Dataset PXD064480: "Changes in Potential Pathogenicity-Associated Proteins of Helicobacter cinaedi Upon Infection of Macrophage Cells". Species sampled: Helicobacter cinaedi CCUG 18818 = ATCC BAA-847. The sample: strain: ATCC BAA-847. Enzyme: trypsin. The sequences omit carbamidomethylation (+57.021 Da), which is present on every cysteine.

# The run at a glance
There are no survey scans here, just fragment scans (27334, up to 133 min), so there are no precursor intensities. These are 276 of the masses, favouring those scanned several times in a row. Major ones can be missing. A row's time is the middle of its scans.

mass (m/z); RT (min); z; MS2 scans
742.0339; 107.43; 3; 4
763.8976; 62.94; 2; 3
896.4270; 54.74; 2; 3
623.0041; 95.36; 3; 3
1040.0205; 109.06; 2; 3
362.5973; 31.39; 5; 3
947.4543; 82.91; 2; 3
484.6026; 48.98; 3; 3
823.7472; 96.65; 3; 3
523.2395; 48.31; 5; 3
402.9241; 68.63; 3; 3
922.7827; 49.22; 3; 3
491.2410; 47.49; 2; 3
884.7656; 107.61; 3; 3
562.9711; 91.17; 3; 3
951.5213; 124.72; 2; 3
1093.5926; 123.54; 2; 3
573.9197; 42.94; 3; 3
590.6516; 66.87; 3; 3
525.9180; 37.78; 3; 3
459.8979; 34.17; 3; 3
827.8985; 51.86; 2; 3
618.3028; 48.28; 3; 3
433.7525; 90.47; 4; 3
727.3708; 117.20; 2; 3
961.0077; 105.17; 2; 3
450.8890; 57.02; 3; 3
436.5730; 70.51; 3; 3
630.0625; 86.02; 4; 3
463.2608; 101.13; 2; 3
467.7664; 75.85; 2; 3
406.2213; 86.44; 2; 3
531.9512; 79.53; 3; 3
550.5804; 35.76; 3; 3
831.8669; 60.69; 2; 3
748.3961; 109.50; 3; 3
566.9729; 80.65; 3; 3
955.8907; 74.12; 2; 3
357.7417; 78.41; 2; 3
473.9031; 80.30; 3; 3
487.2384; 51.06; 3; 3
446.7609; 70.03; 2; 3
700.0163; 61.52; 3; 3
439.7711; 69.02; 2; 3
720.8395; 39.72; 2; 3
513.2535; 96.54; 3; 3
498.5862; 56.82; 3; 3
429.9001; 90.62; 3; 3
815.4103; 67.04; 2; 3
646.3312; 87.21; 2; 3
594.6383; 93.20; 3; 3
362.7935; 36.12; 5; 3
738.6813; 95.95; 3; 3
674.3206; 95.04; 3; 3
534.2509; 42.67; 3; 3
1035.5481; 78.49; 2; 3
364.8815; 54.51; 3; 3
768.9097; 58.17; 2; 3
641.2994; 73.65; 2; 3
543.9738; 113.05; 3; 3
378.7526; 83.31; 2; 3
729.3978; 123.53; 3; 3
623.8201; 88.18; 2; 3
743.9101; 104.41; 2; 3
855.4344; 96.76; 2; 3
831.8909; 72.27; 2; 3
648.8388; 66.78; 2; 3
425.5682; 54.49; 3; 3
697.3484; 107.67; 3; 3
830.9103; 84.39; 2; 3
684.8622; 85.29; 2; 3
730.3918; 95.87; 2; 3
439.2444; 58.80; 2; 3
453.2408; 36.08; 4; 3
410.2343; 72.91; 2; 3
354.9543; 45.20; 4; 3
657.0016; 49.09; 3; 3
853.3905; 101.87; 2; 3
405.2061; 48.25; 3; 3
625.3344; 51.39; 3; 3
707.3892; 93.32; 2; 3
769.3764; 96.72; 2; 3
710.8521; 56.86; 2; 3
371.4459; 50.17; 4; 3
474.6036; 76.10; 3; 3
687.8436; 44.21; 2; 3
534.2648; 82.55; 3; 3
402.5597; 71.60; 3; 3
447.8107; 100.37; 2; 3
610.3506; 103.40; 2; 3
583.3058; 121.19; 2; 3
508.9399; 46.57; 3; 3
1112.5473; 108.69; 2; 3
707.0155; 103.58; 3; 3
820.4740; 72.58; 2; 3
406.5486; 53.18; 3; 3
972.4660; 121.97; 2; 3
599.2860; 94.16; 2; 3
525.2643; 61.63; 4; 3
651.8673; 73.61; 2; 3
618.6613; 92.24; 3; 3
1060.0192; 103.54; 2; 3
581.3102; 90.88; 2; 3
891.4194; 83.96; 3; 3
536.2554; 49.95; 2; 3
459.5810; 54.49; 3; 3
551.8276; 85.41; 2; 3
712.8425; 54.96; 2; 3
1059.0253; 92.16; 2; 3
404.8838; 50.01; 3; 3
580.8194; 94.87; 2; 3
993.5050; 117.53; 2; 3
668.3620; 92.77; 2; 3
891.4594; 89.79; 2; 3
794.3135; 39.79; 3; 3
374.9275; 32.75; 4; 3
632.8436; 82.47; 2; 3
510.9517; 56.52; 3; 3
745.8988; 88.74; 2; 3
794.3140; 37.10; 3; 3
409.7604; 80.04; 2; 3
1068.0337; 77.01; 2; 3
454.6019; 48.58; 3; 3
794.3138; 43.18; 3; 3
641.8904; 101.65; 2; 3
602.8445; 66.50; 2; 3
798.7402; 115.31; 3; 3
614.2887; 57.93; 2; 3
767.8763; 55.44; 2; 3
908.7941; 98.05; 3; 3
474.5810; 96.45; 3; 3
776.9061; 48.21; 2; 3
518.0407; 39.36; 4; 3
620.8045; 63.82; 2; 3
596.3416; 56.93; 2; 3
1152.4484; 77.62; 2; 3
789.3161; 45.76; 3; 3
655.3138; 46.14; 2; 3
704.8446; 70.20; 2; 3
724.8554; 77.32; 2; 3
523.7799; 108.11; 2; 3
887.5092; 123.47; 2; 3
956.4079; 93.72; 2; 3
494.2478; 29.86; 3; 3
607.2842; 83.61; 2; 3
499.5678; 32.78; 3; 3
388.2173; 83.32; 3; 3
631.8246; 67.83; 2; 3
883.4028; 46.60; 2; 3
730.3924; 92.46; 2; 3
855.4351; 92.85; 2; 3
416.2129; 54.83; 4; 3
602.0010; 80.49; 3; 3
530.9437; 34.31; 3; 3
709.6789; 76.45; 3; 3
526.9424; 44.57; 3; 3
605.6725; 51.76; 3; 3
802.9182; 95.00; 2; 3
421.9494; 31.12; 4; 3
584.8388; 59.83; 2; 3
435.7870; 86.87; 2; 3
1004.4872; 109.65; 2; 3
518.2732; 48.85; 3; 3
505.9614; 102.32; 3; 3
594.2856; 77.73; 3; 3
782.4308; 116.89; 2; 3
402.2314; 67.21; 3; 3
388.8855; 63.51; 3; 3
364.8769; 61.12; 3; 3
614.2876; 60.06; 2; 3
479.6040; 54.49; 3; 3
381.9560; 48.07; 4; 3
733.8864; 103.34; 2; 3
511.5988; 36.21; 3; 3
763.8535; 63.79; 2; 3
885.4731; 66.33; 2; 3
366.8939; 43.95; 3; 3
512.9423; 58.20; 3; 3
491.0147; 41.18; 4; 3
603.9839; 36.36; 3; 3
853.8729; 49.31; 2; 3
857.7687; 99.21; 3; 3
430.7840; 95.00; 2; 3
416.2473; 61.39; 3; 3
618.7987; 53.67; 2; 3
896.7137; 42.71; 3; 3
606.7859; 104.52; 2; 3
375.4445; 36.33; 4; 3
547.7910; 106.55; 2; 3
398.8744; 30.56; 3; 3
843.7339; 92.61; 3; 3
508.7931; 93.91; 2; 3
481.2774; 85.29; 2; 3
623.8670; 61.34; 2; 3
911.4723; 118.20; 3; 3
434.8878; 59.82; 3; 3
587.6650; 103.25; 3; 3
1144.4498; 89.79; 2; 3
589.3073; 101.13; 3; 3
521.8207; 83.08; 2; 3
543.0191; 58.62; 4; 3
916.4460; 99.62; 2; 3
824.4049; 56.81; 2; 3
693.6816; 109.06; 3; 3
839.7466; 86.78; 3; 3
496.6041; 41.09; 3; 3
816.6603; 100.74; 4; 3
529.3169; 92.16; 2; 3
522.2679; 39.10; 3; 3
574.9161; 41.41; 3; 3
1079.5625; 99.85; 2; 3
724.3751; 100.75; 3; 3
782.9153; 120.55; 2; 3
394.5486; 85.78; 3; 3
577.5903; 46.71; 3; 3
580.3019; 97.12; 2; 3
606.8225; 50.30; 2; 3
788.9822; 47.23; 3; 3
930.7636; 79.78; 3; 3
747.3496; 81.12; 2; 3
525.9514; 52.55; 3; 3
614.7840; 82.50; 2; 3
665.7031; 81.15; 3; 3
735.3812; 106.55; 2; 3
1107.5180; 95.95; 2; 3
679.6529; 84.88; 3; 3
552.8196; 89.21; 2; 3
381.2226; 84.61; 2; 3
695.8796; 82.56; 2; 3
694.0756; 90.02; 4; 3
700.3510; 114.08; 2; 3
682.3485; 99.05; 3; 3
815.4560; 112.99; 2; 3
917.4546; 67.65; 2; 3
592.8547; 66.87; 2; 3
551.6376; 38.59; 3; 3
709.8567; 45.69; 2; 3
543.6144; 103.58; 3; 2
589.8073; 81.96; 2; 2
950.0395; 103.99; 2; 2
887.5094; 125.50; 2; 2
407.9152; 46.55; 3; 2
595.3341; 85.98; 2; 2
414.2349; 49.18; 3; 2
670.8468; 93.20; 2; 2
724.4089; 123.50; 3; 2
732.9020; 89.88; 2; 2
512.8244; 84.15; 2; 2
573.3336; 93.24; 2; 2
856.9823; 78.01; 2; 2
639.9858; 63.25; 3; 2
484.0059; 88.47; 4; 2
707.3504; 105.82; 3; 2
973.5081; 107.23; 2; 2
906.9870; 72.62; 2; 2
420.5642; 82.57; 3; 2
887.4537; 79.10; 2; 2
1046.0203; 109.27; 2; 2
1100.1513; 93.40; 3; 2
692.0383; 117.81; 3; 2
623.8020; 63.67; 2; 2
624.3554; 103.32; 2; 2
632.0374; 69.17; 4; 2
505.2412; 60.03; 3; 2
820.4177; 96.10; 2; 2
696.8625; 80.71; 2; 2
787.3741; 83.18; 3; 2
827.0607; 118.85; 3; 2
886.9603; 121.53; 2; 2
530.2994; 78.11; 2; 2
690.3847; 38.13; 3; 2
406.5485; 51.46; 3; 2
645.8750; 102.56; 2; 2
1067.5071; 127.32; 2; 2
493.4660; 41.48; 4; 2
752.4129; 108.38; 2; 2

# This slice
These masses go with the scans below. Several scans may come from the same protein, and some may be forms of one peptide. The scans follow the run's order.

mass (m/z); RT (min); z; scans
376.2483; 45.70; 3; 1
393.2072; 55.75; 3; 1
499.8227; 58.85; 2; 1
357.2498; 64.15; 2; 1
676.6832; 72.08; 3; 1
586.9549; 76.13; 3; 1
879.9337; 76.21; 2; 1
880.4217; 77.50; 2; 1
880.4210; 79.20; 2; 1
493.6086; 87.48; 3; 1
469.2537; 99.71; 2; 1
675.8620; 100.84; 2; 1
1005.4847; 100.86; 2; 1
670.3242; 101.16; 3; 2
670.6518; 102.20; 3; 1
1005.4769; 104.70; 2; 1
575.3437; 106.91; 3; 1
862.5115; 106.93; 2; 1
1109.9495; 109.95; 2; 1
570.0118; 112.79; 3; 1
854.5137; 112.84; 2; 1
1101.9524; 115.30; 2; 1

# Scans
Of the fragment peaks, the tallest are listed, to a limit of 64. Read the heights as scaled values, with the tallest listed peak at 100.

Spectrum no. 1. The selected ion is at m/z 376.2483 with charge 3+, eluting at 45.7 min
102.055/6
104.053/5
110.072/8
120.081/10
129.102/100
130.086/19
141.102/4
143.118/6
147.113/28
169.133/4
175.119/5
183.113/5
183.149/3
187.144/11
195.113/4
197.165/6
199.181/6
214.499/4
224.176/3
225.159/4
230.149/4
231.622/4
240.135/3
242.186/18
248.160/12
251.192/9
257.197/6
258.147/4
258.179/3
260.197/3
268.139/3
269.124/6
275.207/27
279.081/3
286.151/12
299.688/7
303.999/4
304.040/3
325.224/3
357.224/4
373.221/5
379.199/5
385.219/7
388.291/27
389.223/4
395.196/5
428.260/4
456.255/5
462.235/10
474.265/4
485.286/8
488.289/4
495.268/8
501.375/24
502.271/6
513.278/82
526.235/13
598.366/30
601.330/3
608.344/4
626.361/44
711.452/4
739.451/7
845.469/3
Hits:
1. ERVAGLLLKK (almost certain)
From: Phosphoglycerate kinase (pgk, A0AAI8MM31)
Annotation:
y1-H2O: 129.102
b5: 513.278
b6: 626.361
a6: 598.366
y1: 147.113
y3: 388.291
y2: 275.207
y4: 501.375
y1-NH3: 130.086
internal LK: 242.186
b2: 286.151
y4^2: 251.192
a5: 485.286
b5-H2O: 495.268
b7: 739.451
b3: 385.219
a1: 102.055
b2-NH3: 269.124
y2-H2O: 257.197
b4: 456.255
a3: 357.224
a4: 428.260
a7: 711.452
b2-H2O: 268.139
y2-NH3: 258.179

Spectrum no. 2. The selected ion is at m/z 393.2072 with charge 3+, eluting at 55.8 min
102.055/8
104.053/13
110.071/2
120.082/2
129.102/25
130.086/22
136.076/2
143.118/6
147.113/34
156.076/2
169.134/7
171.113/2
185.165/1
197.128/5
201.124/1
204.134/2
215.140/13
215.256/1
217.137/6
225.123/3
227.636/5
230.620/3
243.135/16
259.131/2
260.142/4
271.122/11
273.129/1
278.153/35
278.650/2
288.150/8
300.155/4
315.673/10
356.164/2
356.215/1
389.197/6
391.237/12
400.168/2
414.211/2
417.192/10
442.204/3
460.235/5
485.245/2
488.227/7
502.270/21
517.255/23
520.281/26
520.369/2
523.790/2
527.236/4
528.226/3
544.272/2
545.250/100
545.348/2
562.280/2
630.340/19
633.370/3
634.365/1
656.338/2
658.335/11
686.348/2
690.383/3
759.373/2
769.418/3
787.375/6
Hits:
1. MREAGIELMK (almost certain)
From: Phosphoglycerate kinase (pgk, A0AAI8MM31)
Annotation:
b5: 545.250
y2: 278.153
y1: 147.113
y4: 520.281
y1-H2O: 129.102
a5: 517.255
y1-NH3: 130.086
y4-H2O: 502.270
a6: 630.340
internal IE: 243.135
immonium M: 104.053
internal IE-CO: 215.140
y3: 391.237
b6: 658.335
b2-NH3: 271.122
b3: 417.192
immonium E: 102.055
b2: 288.150
b4: 488.227
internal GI-CO: 143.118
a3: 389.197
b7: 787.375
a4: 460.235
y2-H2O: 260.142
b5-H2O: 527.236
internal GIE: 300.155
y5: 633.370
internal IE-H2O: 225.123
b5-NH3: 528.226
y6: 690.383
internal GI: 171.113
y9^2: 523.790
internal REAG: 414.211
b3-NH3: 400.168
b5^2: 273.129

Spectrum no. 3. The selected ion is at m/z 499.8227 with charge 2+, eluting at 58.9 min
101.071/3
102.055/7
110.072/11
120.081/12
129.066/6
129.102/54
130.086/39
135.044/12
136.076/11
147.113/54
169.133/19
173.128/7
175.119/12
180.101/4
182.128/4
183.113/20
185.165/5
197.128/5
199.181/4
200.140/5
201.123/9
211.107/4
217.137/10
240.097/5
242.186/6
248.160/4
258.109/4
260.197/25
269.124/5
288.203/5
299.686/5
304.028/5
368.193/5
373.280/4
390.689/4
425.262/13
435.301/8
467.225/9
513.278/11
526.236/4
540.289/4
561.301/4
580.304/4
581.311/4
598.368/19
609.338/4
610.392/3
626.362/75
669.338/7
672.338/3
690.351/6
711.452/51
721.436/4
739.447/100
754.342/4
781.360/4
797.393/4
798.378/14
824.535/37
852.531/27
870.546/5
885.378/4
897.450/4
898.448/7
Relative to scan 1, this peptide measures about 128.09 Da lighter. Recurring here: that scan's b5, b6, b7 and y1. Shifted by that mass: scan 1's y3 to 260.197 (y2 here), y4 to 373.280 (y3 here).
Hits:
1. ERVAGLLLK (almost certain)
From: Phosphoglycerate kinase (pgk, A0AAI8MM31)
Annotation:
b7: 739.447
b6: 626.362
y1: 147.113
y1-H2O: 129.102
a7: 711.452
y1-NH3: 130.086
a8: 824.535
b8: 852.531
y2: 260.197
a6: 598.368
b5: 513.278
y8^2: 435.301
a1: 102.055
y2-H2O: 242.186
internal AG: 129.066
b2-NH3: 269.124
b3-NH3: 368.193
b6-NH3: 609.338
y3: 373.280
b7-H2O: 721.436
internal AG-CO: 101.071

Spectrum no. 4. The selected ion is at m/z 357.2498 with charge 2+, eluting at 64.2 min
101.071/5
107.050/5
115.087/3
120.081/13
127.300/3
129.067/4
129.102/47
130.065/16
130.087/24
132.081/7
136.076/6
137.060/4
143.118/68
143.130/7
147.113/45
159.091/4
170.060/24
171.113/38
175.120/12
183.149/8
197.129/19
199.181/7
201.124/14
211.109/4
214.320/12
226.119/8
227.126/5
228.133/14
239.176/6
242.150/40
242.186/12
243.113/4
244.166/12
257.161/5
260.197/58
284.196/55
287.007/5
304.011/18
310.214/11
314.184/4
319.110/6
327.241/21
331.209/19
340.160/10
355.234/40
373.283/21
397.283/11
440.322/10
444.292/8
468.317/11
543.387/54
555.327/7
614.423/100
Against scan 3, the neutral mass is about 285.15 Da lighter. The peaks in common include that scan's y1, y2 and y3. Moved by the same mass: that scan's b5 to 228.133 (b3 here).
Hits:
1. VAGLLLK (almost certain)
From: Phosphoglycerate kinase (pgk, A0AAI8MM31)
Annotation:
y6: 614.423
a2: 143.118
y2: 260.197
internal GLL: 284.196
y5: 543.387
y1-H2O: 129.102
y1: 147.113
internal AGL: 242.150
internal AGLL: 355.234
b2: 171.113
y1-NH3: 130.087
y3: 373.283
b3: 228.133
y2-H2O: 242.186
internal GLLL: 397.283
internal AG-CO: 101.071
internal AG: 129.067

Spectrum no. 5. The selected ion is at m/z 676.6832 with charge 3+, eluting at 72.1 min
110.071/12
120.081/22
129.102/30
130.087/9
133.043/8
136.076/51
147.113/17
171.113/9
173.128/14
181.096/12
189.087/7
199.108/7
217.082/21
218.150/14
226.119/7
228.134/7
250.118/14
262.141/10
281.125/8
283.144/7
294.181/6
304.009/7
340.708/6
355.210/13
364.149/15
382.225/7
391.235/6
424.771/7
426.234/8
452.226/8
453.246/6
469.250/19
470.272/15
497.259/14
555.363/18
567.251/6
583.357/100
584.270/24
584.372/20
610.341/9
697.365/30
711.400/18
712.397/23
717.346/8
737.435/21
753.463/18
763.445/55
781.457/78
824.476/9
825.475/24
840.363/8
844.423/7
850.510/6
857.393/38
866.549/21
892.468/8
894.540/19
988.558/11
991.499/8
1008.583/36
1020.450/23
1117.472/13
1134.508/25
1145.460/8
Hits:
1. IREALPTINYCIDNHAK (almost certain)
From: Phosphoglycerate kinase (pgk, A0AAI8MM31)
Annotation:
b5: 583.357
b7: 781.457
b7-H2O: 763.445
immonium Y: 136.076
y7: 857.393
b9: 1008.583
y6: 697.365
y1-H2O: 129.102
y9: 1134.508
y8: 1020.450
a8: 866.549
y4: 469.250
b8: 894.540
a5: 555.363
a7: 753.463
y1: 147.113
b4: 470.272
y2: 218.150
y3: 355.210
y9-NH3: 1117.472
internal PT-H2O: 181.096
immonium H: 110.071
y1-NH3: 130.087
internal PT-CO: 171.113
y7-NH3: 840.363
immonium C(cam): 133.043
internal PTIN: 426.234
y4-NH3: 452.226
internal IN: 228.134
b7-H2O^2: 382.225
internal PT: 199.108
b4-NH3: 453.246
b6^2: 340.708
y5-NH3: 567.251
b7^2: 391.235

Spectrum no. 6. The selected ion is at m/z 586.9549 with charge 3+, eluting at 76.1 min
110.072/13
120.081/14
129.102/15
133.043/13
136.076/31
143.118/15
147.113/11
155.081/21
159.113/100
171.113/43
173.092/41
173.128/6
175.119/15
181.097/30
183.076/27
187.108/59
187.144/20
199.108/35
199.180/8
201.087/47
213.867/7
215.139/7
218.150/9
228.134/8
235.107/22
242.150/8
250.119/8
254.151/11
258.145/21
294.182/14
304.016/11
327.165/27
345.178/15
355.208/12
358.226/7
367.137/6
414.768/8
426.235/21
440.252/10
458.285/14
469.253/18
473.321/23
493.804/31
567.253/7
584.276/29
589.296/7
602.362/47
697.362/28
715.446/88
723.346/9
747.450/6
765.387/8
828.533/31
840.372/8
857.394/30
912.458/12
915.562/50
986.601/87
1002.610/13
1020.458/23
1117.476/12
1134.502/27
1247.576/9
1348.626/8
Compared with scan 5, this peptide measures about 269.18 Da lighter. Recurring here: that scan's y1, y2, y3, y4, y6, y7, y8 and y9. Shifted by that mass: scan 5's b4 to 201.087 (b2 here).
Hits:
1. EALPTINYCIDNHAK (almost certain)
From: Phosphoglycerate kinase (pgk, A0AAI8MM31)
Annotation:
b2: 201.087
a2: 173.092
immonium Y: 136.076
y7: 857.394
y5: 584.276
y6: 697.362
b2-H2O: 183.076
y9: 1134.502
y8: 1020.458
internal PTIN: 426.235
y4: 469.253
y1-H2O: 129.102
immonium C(cam): 133.043
immonium H: 110.072
y9-NH3: 1117.476
y3: 355.208
y1: 147.113
y2: 218.150
y12^2: 723.346
y10: 1247.576
y11: 1348.626
y7-NH3: 840.372
internal PTINY: 589.296
y5-NH3: 567.253
internal DNH: 367.137
Probably mixed in: SVASIIEAVKR [z=2] - y1 175.119, b2 187.108, b3 258.145, b4 345.178, y4 473.321, y5 602.362, y6 715.446, y7 828.533, y8 915.562, y9 986.601

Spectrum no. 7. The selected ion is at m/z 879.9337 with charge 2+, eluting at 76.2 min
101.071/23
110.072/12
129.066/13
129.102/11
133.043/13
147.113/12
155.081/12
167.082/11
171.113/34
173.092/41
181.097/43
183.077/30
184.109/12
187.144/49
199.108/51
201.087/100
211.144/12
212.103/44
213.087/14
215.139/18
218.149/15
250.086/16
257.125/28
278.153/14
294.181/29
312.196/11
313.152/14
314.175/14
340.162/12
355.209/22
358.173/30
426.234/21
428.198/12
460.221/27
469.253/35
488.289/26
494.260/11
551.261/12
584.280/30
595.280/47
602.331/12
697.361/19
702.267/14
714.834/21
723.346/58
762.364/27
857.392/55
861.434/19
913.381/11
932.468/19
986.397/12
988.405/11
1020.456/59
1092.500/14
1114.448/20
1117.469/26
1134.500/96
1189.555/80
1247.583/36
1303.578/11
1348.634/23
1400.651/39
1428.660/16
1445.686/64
Same neutral mass as scan 6, in a different charge state and at about the same time. The peaks in common include scan 6's y5, y6, y7, y8, y9, y10, y11 and y12^2.
Hits:
1. EALPTINYCIDNHAK (highly likely)
From: Phosphoglycerate kinase (pgk, A0AAI8MM31)
Annotation:
b2: 201.087
y9: 1134.500
y12: 1445.686
y8: 1020.456
y12^2: 723.346
y7: 857.392
internal PT: 199.108
internal TI-CO: 187.144
internal PT-H2O: 181.097
a2: 173.092
y10: 1247.583
y4: 469.253
internal PT-CO: 171.113
b2-H2O: 183.077
y5: 584.280
y9-NH3: 1117.469
y11: 1348.634
y3: 355.209
y12-NH3^2: 714.834
internal PTIN: 426.234
y6: 697.361
internal TI: 215.139
y12-NH3: 1428.660
y2: 218.149
b3: 314.175
immonium C(cam): 133.043
y1: 147.113
immonium H: 110.072
internal LP: 211.144
y1-H2O: 129.102
b5-H2O: 494.260
Probably mixed in: AGQTPNPCAVCNPLMK [z=2] - b2 129.066, b3 257.125, y2 278.153, b4 358.173, y4 488.289, y5 602.331, y6 762.364, y7 861.434, y8 932.468, y9 1092.500, y10 1189.555, y12 1400.651

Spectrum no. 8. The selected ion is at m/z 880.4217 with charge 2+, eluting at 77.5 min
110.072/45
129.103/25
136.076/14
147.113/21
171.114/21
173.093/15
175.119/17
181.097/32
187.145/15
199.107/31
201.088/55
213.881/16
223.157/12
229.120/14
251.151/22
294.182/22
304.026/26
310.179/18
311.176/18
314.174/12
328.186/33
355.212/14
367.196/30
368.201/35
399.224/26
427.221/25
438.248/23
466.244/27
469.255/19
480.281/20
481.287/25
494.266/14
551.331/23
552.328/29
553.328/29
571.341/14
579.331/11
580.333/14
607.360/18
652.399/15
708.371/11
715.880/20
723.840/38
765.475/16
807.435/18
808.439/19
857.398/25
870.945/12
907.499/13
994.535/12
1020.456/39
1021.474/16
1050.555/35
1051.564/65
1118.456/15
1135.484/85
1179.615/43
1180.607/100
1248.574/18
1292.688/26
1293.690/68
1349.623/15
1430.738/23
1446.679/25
Against scan 7, this peptide measures about 0.98 Da heavier. Shared peaks include scan 7's b2, b3, y1, y3, y4, y7 and y8. Shifted by that mass, divided by the ion's charge: scan 7's y9 to 1135.484, y10 to 1248.574, y11 to 1349.623, y12 to 1446.679, y12^2 to 723.840.
Hits:
1. EALPTIN[+0.9840]YCIDNHAK (almost certain)
From: Phosphoglycerate kinase (pgk, A0AAI8MM31)
Annotation:
y9: 1135.484
b2: 201.088
immonium H: 110.072
y8: 1020.456
y12^2: 723.840
y1-H2O: 129.103
y7: 857.398
y12: 1446.679
internal PTIN[+0.9840]: 427.221
y1: 147.113
y4: 469.255
y10: 1248.574
a2: 173.093
y9-NH3: 1118.456
y11: 1349.623
y3: 355.212
immonium Y: 136.076
b5-H2O: 494.266
b3: 314.174

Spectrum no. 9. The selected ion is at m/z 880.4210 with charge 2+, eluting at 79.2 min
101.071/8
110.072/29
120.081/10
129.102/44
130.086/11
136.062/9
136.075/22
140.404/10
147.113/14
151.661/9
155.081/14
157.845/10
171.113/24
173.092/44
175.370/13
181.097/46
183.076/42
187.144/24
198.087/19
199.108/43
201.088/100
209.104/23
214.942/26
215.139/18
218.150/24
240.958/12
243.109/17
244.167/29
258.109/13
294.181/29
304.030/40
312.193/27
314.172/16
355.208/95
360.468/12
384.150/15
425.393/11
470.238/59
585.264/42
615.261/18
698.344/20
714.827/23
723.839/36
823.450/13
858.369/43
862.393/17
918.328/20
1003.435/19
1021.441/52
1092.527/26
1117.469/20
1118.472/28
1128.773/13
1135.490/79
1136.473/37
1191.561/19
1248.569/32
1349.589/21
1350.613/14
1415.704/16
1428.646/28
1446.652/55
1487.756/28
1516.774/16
The same precursor as scan 8, but 2 min later. A modification may sit on another residue here, which would move the fragments between the two sites. The peaks in common include that scan's b2, b3, y1, y3, y9, y10, y12 and y12^2.
Hits:
1. EALPTINYCIDN[+0.9840]HAK (almost certain)
From: Phosphoglycerate kinase (pgk, A0AAI8MM31)
Annotation:
b2: 201.088
y3: 355.208
y9: 1135.490
y4: 470.238
y12: 1446.652
y8: 1021.441
internal PT-H2O: 181.097
y1-H2O: 129.102
a2: 173.092
y7: 858.369
internal PT: 199.108
y5: 585.264
b2-H2O: 183.076
y12^2: 723.839
y10: 1248.569
immonium H: 110.072
internal LPT-H2O: 294.181
y9-NH3: 1118.472
y12-H2O: 1428.646
internal LPT: 312.193
internal PT-CO: 171.113
internal TI-CO: 187.144
y2: 218.150
y12-H2O^2: 714.827
internal HA: 209.104
immonium Y: 136.075
y9-H2O: 1117.469
y6: 698.344
y8-H2O: 1003.435
internal TI: 215.139
b3: 314.172
y1: 147.113
y1-NH3: 130.086

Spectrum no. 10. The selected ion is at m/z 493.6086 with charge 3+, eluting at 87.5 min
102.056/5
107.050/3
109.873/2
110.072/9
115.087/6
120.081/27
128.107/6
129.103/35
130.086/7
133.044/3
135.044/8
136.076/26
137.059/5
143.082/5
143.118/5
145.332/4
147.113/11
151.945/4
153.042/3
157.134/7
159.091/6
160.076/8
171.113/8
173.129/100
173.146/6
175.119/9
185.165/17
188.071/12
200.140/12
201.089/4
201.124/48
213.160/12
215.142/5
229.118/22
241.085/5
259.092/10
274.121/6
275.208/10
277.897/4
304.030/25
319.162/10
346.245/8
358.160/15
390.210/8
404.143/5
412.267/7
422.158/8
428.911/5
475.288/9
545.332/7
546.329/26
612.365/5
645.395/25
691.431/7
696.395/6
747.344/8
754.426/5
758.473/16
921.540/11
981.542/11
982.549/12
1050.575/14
Hits:
1. SLVEEYLVAEAKK (almost certain)
From: Phosphoglycerate kinase (pgk, A0AAI8MM31)
Annotation:
a2: 173.129
b2: 201.124
y1-H2O: 129.103
y5: 546.329
immonium Y: 136.076
y6: 645.395
internal VE: 229.118
internal LV-CO: 185.165
y7: 758.473
internal VEE: 358.160
y9: 1050.575
internal AK: 200.140
internal LV: 213.160
y8: 921.540
y1: 147.113
y2: 275.208
internal EE: 259.092
y4: 475.288
internal VA: 171.113
internal EEY: 422.158
y3: 346.245
y1-NH3: 130.086
y12^2: 696.395
internal VA-CO: 143.118
internal EEY-H2O: 404.143
immonium E: 102.056
internal EE-H2O: 241.085
internal AE: 201.089

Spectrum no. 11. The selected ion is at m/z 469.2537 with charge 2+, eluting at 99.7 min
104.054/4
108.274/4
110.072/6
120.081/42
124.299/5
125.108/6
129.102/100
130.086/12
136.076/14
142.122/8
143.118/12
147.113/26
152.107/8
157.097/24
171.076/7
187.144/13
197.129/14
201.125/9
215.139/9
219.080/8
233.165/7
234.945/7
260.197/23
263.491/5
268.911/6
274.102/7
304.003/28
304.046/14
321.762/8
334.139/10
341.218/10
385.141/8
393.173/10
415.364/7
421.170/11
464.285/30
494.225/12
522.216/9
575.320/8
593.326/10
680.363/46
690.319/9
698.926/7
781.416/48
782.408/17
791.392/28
Hits: no reliable match

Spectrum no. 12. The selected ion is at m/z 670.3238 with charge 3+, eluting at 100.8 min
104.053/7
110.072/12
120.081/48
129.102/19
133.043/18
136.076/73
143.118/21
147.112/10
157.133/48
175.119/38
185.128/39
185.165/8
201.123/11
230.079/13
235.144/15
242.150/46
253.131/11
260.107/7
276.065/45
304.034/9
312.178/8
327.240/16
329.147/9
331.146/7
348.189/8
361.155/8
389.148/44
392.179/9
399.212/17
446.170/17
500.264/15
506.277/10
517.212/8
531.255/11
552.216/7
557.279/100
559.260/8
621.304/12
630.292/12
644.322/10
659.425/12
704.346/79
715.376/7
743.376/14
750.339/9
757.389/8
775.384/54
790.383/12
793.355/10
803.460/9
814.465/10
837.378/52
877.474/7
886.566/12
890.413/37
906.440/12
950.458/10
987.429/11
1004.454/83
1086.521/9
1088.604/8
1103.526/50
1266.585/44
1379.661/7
Hits:
1. LAGLCDIYVNDAFGTSHR (almost certain)
From: Phosphoglycerate kinase (pgk, A0AAI8MM31)
Annotation:
y5: 557.279
y9: 1004.454
y6: 704.346
immonium Y: 136.076
y7: 775.384
y10: 1103.526
a2: 157.133
immonium F: 120.081
b3: 242.150
internal CD: 276.065
internal LCD: 389.148
y11: 1266.585
b2: 185.128
y1: 175.119
y8: 890.413
immonium C(cam): 133.043
y3: 399.212
internal GLCD: 446.170
b7: 743.376
internal ND: 230.079
immonium H: 110.072
b8: 906.440
b6: 630.292
y9-NH3: 987.429
internal DIY: 392.179
internal VND: 329.147
y2: 312.178
internal CDIY: 552.216
y12: 1379.661
a7: 715.376
internal GLC: 331.146

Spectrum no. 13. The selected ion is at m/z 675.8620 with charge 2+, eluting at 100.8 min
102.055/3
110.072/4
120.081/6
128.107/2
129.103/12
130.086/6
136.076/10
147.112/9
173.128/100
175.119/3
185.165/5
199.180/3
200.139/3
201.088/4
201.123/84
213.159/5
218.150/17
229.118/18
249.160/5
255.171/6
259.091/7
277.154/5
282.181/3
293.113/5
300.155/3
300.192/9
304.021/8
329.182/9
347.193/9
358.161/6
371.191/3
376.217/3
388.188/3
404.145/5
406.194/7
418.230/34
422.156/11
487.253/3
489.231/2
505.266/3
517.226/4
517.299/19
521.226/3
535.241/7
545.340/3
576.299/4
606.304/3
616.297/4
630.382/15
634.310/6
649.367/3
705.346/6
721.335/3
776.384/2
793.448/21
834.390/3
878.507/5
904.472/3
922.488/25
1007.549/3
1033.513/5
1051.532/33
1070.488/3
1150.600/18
Against scan 10, the neutral mass is about 128.09 Da lighter. Recurring here: that scan's b2 and y1. Shifted by that mass: scan 10's y3 to 218.150 (y2 here), y4 to 347.193 (y3 here), y5 to 418.230 (y4 here), y6 to 517.299 (y5 here), y7 to 630.382 (y6 here).
Hits:
1. SLVEEYLVAEAK (almost certain)
From: Phosphoglycerate kinase (pgk, A0AAI8MM31)
Annotation:
a2: 173.128
b2: 201.123
y4: 418.230
y9: 1051.532
y8: 922.488
y7: 793.448
y5: 517.299
internal VE: 229.118
y10: 1150.600
y2: 218.150
y6: 630.382
y1-H2O: 129.103
internal EEY: 422.156
immonium Y: 136.076
y3: 347.193
y1: 147.112
y3-H2O: 329.182
b3: 300.192
internal EEYL: 535.241
internal EE: 259.091
internal VEE: 358.161
y1-NH3: 130.086
internal EEY-H2O: 404.145
internal YL-CO: 249.160
internal LV-CO: 185.165
internal EY: 293.113
internal LV: 213.159
y9-H2O: 1033.513
internal YL: 277.154
internal AE: 201.088
y2-H2O: 200.139
internal VAE: 300.155
internal EYLV: 505.266
internal VEEY: 521.226
immonium E: 102.055
y8-H2O: 904.472
internal VAEA: 371.191
b6: 721.335
b3-H2O: 282.181

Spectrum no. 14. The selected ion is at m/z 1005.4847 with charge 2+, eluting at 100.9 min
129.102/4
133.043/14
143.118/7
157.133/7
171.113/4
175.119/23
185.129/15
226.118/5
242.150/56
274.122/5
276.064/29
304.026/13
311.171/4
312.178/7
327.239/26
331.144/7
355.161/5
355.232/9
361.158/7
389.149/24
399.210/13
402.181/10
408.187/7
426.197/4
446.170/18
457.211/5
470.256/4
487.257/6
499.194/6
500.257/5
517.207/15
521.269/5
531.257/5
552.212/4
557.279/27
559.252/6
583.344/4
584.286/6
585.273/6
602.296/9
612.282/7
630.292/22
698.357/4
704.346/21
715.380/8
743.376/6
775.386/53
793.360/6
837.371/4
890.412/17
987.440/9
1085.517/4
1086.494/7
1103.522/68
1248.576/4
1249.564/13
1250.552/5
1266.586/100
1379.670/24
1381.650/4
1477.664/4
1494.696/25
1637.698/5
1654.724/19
Hits:
1. LAGLCDIYVNDAFGTSHR picked at isotope +1 (almost certain)
From: Phosphoglycerate kinase (pgk, A0AAI8MM31)
Annotation:
y11: 1266.586
y10: 1103.522
b3: 242.150
y7: 775.386
internal CD: 276.064
y5: 557.279
a4: 327.239
y13: 1494.696
y12: 1379.670
internal LCD: 389.149
y1: 175.119
b6: 630.292
y6: 704.346
y14: 1654.724
internal GLCD: 446.170
y8: 890.412
b2: 185.129
immonium C(cam): 133.043
y3: 399.210
y11-NH3: 1249.564
internal AGLC: 402.181
a6: 602.296
b4: 355.232
a7: 715.380
y2: 312.178
internal GLC: 331.144
b6-H2O: 612.282
internal GL-CO: 143.118
y10-NH3: 1086.494
a2: 157.133
b7: 743.376
y4: 500.257
y14-NH3: 1637.698
internal LC: 274.122
y11-H2O: 1248.576
internal GL: 171.113
internal CDIY: 552.212
y13-NH3: 1477.664
y10-H2O: 1085.517

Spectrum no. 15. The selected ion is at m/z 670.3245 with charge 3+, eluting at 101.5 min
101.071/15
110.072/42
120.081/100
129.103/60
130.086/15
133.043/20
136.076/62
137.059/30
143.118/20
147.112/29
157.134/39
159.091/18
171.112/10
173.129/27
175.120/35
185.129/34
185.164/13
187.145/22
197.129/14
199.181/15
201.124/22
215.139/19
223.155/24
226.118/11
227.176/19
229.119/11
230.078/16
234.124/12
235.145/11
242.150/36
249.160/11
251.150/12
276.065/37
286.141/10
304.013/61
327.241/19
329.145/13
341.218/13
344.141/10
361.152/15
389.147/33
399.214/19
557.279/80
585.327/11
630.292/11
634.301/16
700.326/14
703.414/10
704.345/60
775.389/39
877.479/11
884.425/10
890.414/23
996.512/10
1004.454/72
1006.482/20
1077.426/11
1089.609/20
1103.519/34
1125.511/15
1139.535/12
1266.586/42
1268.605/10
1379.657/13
Same precursor as scan 12. The peaks in common include that scan's y5, y6, y7, y8, y9, y10, y11 and y12.
Hits:
1. LAGLCDIYVNDAFGTSHR (almost certain)
From: Phosphoglycerate kinase (pgk, A0AAI8MM31)
Annotation:
immonium F: 120.081
y5: 557.279
y9: 1004.454
immonium Y: 136.076
y6: 704.345
y11: 1266.586
immonium H: 110.072
y7: 775.389
a2: 157.134
internal CD: 276.065
b3: 242.150
y1: 175.120
y10: 1103.519
b2: 185.129
internal LCD: 389.147
y8: 890.414
internal DI-CO: 201.124
immonium C(cam): 133.043
internal GL-CO: 143.118
y3: 399.214
internal ND: 230.078
internal VND: 329.145
y12: 1379.657
b6: 630.292
internal DI: 229.119
y15^2: 884.425
internal GL: 171.112

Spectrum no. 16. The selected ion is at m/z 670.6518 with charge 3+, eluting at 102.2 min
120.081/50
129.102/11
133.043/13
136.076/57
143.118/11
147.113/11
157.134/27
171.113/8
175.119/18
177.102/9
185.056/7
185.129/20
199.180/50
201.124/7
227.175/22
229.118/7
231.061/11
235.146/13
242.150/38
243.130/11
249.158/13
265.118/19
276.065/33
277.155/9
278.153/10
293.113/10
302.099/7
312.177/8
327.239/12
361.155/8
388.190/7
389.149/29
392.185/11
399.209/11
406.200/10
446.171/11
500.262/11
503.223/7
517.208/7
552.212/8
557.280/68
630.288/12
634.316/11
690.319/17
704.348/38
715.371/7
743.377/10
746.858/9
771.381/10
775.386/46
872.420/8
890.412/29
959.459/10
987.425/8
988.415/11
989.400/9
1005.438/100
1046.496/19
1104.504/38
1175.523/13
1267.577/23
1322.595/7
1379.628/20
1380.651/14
Against scan 15, this peptide measures about 0.98 Da heavier. The peaks in common include that scan's b3, b6, y1, y3, y5, y6, y7 and y8. Moved by the same mass: scan 15's y9 to 1005.438, y10 to 1104.504, y11 to 1267.577, y12 to 1380.651.
Hits:
1. LAGLCDIYVN[+0.9840]DAFGTSHR (almost certain)
From: Phosphoglycerate kinase (pgk, A0AAI8MM31)
Annotation:
y9: 1005.438
y5: 557.280
immonium Y: 136.076
immonium F: 120.081
y7: 775.386
y10: 1104.504
y6: 704.348
b3: 242.150
internal CD: 276.065
y8: 890.412
internal LCD: 389.149
a2: 157.134
y11: 1267.577
b2: 185.129
y1: 175.119
y12: 1380.651
internal IY-CO: 249.158
immonium C(cam): 133.043
b6: 630.288
internal GLCD: 446.171
y3: 399.209
y9-NH3: 988.415
internal N[+0.9840]D: 231.061
internal GL-CO: 143.118
y4: 500.262
b7: 743.377
internal IY: 277.155
y9-H2O: 987.425
internal GL: 171.113
y2: 312.177
internal CDIY: 552.212
internal DI-CO: 201.124
y7^2: 388.190
y9^2: 503.223
internal DI: 229.118
internal N[+0.9840]DA: 302.099

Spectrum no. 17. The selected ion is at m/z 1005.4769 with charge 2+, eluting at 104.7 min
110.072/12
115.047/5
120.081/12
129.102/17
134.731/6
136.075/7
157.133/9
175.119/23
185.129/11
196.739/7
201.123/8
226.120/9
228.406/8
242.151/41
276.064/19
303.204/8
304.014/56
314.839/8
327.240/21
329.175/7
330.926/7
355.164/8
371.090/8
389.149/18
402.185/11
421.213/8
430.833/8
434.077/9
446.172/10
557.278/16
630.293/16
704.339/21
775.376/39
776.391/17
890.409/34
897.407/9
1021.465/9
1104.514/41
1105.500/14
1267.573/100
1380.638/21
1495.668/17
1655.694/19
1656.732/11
Same neutral mass as scan 16, at another charge, but 2 min later. The peaks in common include that scan's y1, y5, y6, y7, y8, y10, y11 and y12.
Hits:
1. LAGLCDIYVN[+0.9840]DAFGTSHR (almost certain)
From: Phosphoglycerate kinase (pgk, A0AAI8MM31)
Annotation:
y11: 1267.573
b3: 242.151
y10: 1104.514
y7: 775.376
y8: 890.409
y1: 175.119
y12: 1380.638
y6: 704.339
internal CD: 276.064
y14: 1655.694
internal LCD: 389.149
y13: 1495.668
y5: 557.278
b6: 630.293
immonium H: 110.072
immonium F: 120.081
b2: 185.129
internal GLCD: 446.172
a2: 157.133
immonium Y: 136.075

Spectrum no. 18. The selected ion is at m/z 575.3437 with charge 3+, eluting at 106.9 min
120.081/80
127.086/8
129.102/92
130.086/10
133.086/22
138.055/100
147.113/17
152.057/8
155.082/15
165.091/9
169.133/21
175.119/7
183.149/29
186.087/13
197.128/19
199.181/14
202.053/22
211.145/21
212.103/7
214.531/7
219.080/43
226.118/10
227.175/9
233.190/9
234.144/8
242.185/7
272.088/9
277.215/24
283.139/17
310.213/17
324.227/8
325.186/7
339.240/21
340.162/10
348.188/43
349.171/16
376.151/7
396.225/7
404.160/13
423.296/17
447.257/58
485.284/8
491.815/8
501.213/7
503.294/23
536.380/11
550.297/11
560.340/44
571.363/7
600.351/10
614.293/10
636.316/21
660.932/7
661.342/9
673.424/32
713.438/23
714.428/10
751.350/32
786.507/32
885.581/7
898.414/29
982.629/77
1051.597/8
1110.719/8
Hits:
1. AM[+15.9949]ANPLKPVLLIVGGSK (almost certain)
From: Phosphoglycerate kinase (pgk, A0AAI8MM31)
Annotation:
y1-H2O: 129.102
y10: 982.629
y5: 447.257
y6: 560.340
b2: 219.080
y4: 348.188
y8: 786.507
y7: 673.424
internal PLK: 339.240
internal PVL: 310.213
internal ANP: 283.139
internal PVLL: 423.296
y1: 147.113
b2-CH4SO: 155.082
b4: 404.160
b6-CH4SO: 550.297
internal PVLLI: 536.380
b3-CH4SO: 226.118
b6: 614.293
y1-NH3: 130.086
b4-CH4SO: 340.162
y11: 1110.719
y2: 234.144
b10: 1051.597
y10^2: 491.815
y9: 885.581
b5: 501.213
internal NPL: 325.186
internal ANPL: 396.225
y13^2: 660.932

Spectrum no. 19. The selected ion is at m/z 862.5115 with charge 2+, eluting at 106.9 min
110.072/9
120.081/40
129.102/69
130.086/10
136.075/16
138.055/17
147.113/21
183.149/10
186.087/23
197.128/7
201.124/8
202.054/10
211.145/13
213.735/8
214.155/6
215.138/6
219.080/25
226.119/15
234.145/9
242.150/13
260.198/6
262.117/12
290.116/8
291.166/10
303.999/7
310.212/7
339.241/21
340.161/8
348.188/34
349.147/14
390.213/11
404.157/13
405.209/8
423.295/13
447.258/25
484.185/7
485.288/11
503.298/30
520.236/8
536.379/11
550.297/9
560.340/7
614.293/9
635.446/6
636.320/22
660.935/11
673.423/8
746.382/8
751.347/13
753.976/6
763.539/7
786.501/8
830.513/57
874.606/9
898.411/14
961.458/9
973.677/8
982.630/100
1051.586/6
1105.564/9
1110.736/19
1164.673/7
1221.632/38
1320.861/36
Same neutral mass as scan 18, at another charge and at about the same time. Shared peaks include scan 18's y4, y5, y6, y7, y8, y10, y11 and y13^2.
Hits:
1. AM[+15.9949]ANPLKPVLLIVGGSK (almost certain)
From: Phosphoglycerate kinase (pgk, A0AAI8MM31)
Annotation:
y10: 982.630
y1-H2O: 129.102
precursor-CH4SO^2: 830.513
y13: 1320.861
y4: 348.188
b2: 219.080
y5: 447.258
internal PLK: 339.241
y1: 147.113
y11: 1110.736
b3-CH4SO: 226.119
b4: 404.157
internal PVLL: 423.295
y13^2: 660.935
internal PVLLI: 536.379
y3: 291.166
y1-NH3: 130.086
b6-CH4SO: 550.297
b6: 614.293
y2: 234.145
y7: 673.423
b3: 290.116
b4-CH4SO: 340.161
y8: 786.501
b5-NH3: 484.185
y6: 560.340
b11: 1164.673
internal PVL: 310.212
b10: 1051.586
internal PVLLIV: 635.446

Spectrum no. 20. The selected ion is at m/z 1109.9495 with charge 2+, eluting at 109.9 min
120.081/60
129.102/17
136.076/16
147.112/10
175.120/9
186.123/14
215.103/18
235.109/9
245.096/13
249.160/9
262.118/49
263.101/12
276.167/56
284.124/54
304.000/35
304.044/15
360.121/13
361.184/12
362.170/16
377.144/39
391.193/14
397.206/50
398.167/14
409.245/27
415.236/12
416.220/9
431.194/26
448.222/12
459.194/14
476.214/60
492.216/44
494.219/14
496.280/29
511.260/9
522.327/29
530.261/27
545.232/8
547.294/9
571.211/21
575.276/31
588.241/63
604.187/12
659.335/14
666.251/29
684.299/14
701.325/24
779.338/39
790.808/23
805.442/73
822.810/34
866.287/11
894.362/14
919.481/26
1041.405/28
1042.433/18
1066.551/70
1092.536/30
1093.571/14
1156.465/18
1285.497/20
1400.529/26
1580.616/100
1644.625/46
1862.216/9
Hits:
1. VDFNVPM[+15.9949]DEDFDICDDTR (almost certain)
From: Phosphoglycerate kinase (pgk, A0AAI8MM31)
Annotation:
y13-CH4SO: 1580.616
immonium F: 120.081
b4: 476.214
y2: 276.167
y13: 1644.625
internal DFN: 377.144
y6: 779.338
y13^2: 822.810
b5: 575.276
y5: 666.251
y11: 1400.529
y13-CH4SO^2: 790.808
y10: 1285.497
b2: 215.103
y9: 1156.465
b3: 362.170
b4-NH3: 459.194
y7: 894.362
y3: 391.193
internal PM[+15.9949]D: 360.121
a4: 448.222
internal PM[+15.9949]DED: 604.187
internal FNV: 361.184
y1: 175.120

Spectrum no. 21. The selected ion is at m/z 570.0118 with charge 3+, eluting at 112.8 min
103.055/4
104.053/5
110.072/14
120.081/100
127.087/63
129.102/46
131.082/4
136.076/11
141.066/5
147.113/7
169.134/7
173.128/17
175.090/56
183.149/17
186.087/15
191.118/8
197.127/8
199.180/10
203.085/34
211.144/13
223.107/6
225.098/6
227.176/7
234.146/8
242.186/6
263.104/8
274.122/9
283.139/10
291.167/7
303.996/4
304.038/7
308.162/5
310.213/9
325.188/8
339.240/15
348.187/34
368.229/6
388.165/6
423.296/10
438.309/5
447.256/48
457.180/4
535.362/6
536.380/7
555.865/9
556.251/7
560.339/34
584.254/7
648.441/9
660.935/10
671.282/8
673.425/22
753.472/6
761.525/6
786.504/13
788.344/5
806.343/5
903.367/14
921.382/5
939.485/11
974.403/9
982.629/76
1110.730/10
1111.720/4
Relative to scan 19, this peptide measures about 15.99 Da lighter. Recurring here: scan 19's y4, y5, y6, y7, y8, y10, y11 and y13^2. Shifted by that mass: that scan's b2 to 203.085, b3 to 274.122, b4 to 388.165.
Hits:
1. AMANPLKPVLLIVGGSK (almost certain)
From: Phosphoglycerate kinase (pgk, A0AAI8MM31)
Annotation:
y10: 982.629
a2: 175.090
y5: 447.256
y1-H2O: 129.102
y4: 348.187
y6: 560.339
b2: 203.085
y7: 673.425
internal PL-CO: 183.149
internal PLK: 339.240
internal AN: 186.087
internal PL: 211.144
y8: 786.504
internal ANP: 283.139
y13^2: 660.935
internal PVLL: 423.296
internal LL-CO: 199.180
y11: 1110.730
internal PVL: 310.213
internal PLKPVL: 648.441
b3: 274.122
y11^2: 555.865
internal PV: 197.127
y2: 234.146
internal NPL: 325.188
y3: 291.167
internal PV-CO: 169.134
internal PVLLI: 536.380
internal LL: 227.176
y1: 147.113
b4: 388.165
y15^2: 753.472
internal PLKPV: 535.362
internal LK: 242.186
immonium M: 104.053
internal LKPV: 438.309

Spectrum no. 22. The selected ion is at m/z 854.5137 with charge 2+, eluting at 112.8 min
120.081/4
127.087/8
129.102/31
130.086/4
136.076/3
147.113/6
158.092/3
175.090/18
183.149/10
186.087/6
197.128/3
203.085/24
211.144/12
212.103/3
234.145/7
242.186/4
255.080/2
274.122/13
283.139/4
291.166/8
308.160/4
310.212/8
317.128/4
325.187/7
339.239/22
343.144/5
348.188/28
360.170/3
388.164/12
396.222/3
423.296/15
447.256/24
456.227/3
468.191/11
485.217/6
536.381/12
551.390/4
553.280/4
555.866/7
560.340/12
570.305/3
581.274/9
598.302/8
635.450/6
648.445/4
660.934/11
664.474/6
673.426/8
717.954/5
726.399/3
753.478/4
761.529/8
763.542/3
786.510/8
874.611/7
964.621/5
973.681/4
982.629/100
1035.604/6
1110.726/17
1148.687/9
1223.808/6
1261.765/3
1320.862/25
The same neutral mass as scan 21, at another charge and at about the same time. The peaks in common include that scan's y6, y7, y8, y10, y11, y11^2, y13^2 and y15^2.
Hits:
1. AMANPLKPVLLIVGGSK (almost certain)
From: Phosphoglycerate kinase (pgk, A0AAI8MM31)
Annotation:
y10: 982.629
y1-H2O: 129.102
y4: 348.188
y13: 1320.862
y5: 447.256
b2: 203.085
internal PLK: 339.239
a2: 175.090
y11: 1110.726
internal PVLL: 423.296
b3: 274.122
b4: 388.164
internal PL: 211.144
y6: 560.340
internal PVLLI: 536.381
b5-NH3: 468.191
y13^2: 660.934
internal PL-CO: 183.149
b11: 1148.687
b6-NH3: 581.274
y7: 673.426
y8: 786.510
y3: 291.166
b6: 598.302
internal PVL: 310.212
y11^2: 555.866
y2: 234.145
internal NPL: 325.187
y1: 147.113
b5: 485.217
internal AN: 186.087
b10: 1035.604
internal PVLLIV: 635.450
y12: 1223.808
y10-H2O: 964.621
y14^2: 717.954
internal MAN: 317.128
internal LK: 242.186
internal ANP: 283.139
internal PLKPVL: 648.445
y15^2: 753.478
y1-NH3: 130.086
internal NP: 212.103
internal ANPL: 396.222
b12: 1261.765
b7: 726.399
internal AN-CO: 158.092
a6: 570.305
internal PV: 197.128
a4: 360.170

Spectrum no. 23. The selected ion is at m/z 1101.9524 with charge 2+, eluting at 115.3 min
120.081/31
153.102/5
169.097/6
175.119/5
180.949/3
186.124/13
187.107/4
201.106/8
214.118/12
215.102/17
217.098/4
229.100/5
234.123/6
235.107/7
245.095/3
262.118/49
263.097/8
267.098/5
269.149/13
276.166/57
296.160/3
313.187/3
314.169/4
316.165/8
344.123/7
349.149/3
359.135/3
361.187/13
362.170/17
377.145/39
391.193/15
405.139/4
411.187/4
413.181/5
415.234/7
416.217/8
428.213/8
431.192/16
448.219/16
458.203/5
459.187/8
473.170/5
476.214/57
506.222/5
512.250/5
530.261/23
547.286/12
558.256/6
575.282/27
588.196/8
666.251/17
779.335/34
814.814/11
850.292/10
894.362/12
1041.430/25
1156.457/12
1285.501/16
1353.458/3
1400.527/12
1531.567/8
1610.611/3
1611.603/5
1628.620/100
Against scan 20, this peptide measures about 15.99 Da lighter. Shared peaks include scan 20's y2, y3, y5, y6, y7, y9, y10 and y11. Moved by the same mass, divided by the ion's charge: scan 20's y13 to 1628.620, y13^2 to 814.814.
Hits:
1. VDFNVPMDEDFDICDDTR (almost certain)
From: Phosphoglycerate kinase (pgk, A0AAI8MM31)
Annotation:
y13: 1628.620
b4: 476.214
y2: 276.166
internal FN: 262.118
internal DFN: 377.145
y6: 779.335
immonium F: 120.081
b5: 575.282
y8: 1041.430
y5: 666.251
b2: 215.102
b3: 362.170
a4: 448.219
y10: 1285.501
y3: 391.193
internal NV-CO: 186.124
internal FNV: 361.187
y11: 1400.527
internal NV: 214.118
y7: 894.362
a5: 547.286
y9: 1156.457
y13^2: 814.814
internal PMDED: 588.196
b4-NH3: 459.187
internal PM-CO: 201.106
y12: 1531.567
internal FN-CO: 234.123
b5-NH3: 558.256
y1: 175.119
y13-NH3: 1611.603
internal PMDE: 473.170
b4-H2O: 458.203
y4: 506.222
internal PM: 229.100
a2: 187.107
y13-H2O: 1610.611

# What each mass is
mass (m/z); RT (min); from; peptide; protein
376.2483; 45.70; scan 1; ERVAGLLLKK; pgk
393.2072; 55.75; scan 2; MREAGIELMK; pgk
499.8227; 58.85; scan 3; ERVAGLLLK; pgk
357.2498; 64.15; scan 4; VAGLLLK; pgk
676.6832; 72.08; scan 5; IREALPTINYCIDNHAK; pgk
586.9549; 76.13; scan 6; EALPTINYCIDNHAK; pgk
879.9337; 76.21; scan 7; EALPTINYCIDNHAK; pgk
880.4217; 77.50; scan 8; EALPTIN[+0.9840]YCIDNHAK; pgk
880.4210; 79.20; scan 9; EALPTINYCIDN[+0.9840]HAK; pgk
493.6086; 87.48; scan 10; SLVEEYLVAEAKK; pgk
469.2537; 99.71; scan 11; unlabelled; -
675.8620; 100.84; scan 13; SLVEEYLVAEAK; pgk
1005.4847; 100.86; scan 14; LAGLCDIYVNDAFGTSHR picked at isotope +1; pgk
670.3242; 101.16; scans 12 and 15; LAGLCDIYVNDAFGTSHR; pgk
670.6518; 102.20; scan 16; LAGLCDIYVN[+0.9840]DAFGTSHR; pgk
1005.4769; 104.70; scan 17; LAGLCDIYVN[+0.9840]DAFGTSHR; pgk
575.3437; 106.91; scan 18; AM[+15.9949]ANPLKPVLLIVGGSK; pgk
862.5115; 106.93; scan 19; AM[+15.9949]ANPLKPVLLIVGGSK; pgk
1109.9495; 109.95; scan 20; VDFNVPM[+15.9949]DEDFDICDDTR; pgk
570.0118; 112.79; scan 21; AMANPLKPVLLIVGGSK; pgk
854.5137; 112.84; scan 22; AMANPLKPVLLIVGGSK; pgk
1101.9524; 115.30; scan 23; VDFNVPMDEDFDICDDTR; pgk

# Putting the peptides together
- Scans 1, 2, 3, 4, 5, 6, 7, 8, 9, 10, 12, 13, 14, 15, 16, 17, 18, 19, 20, 21, 22 and 23: 11 peptides of Phosphoglycerate kinase (pgk, A0AAI8MM31). These scans cover residues 1-10, 29-63, 142-159, 173-182, 190-206 and 245-257 of its 402 residues.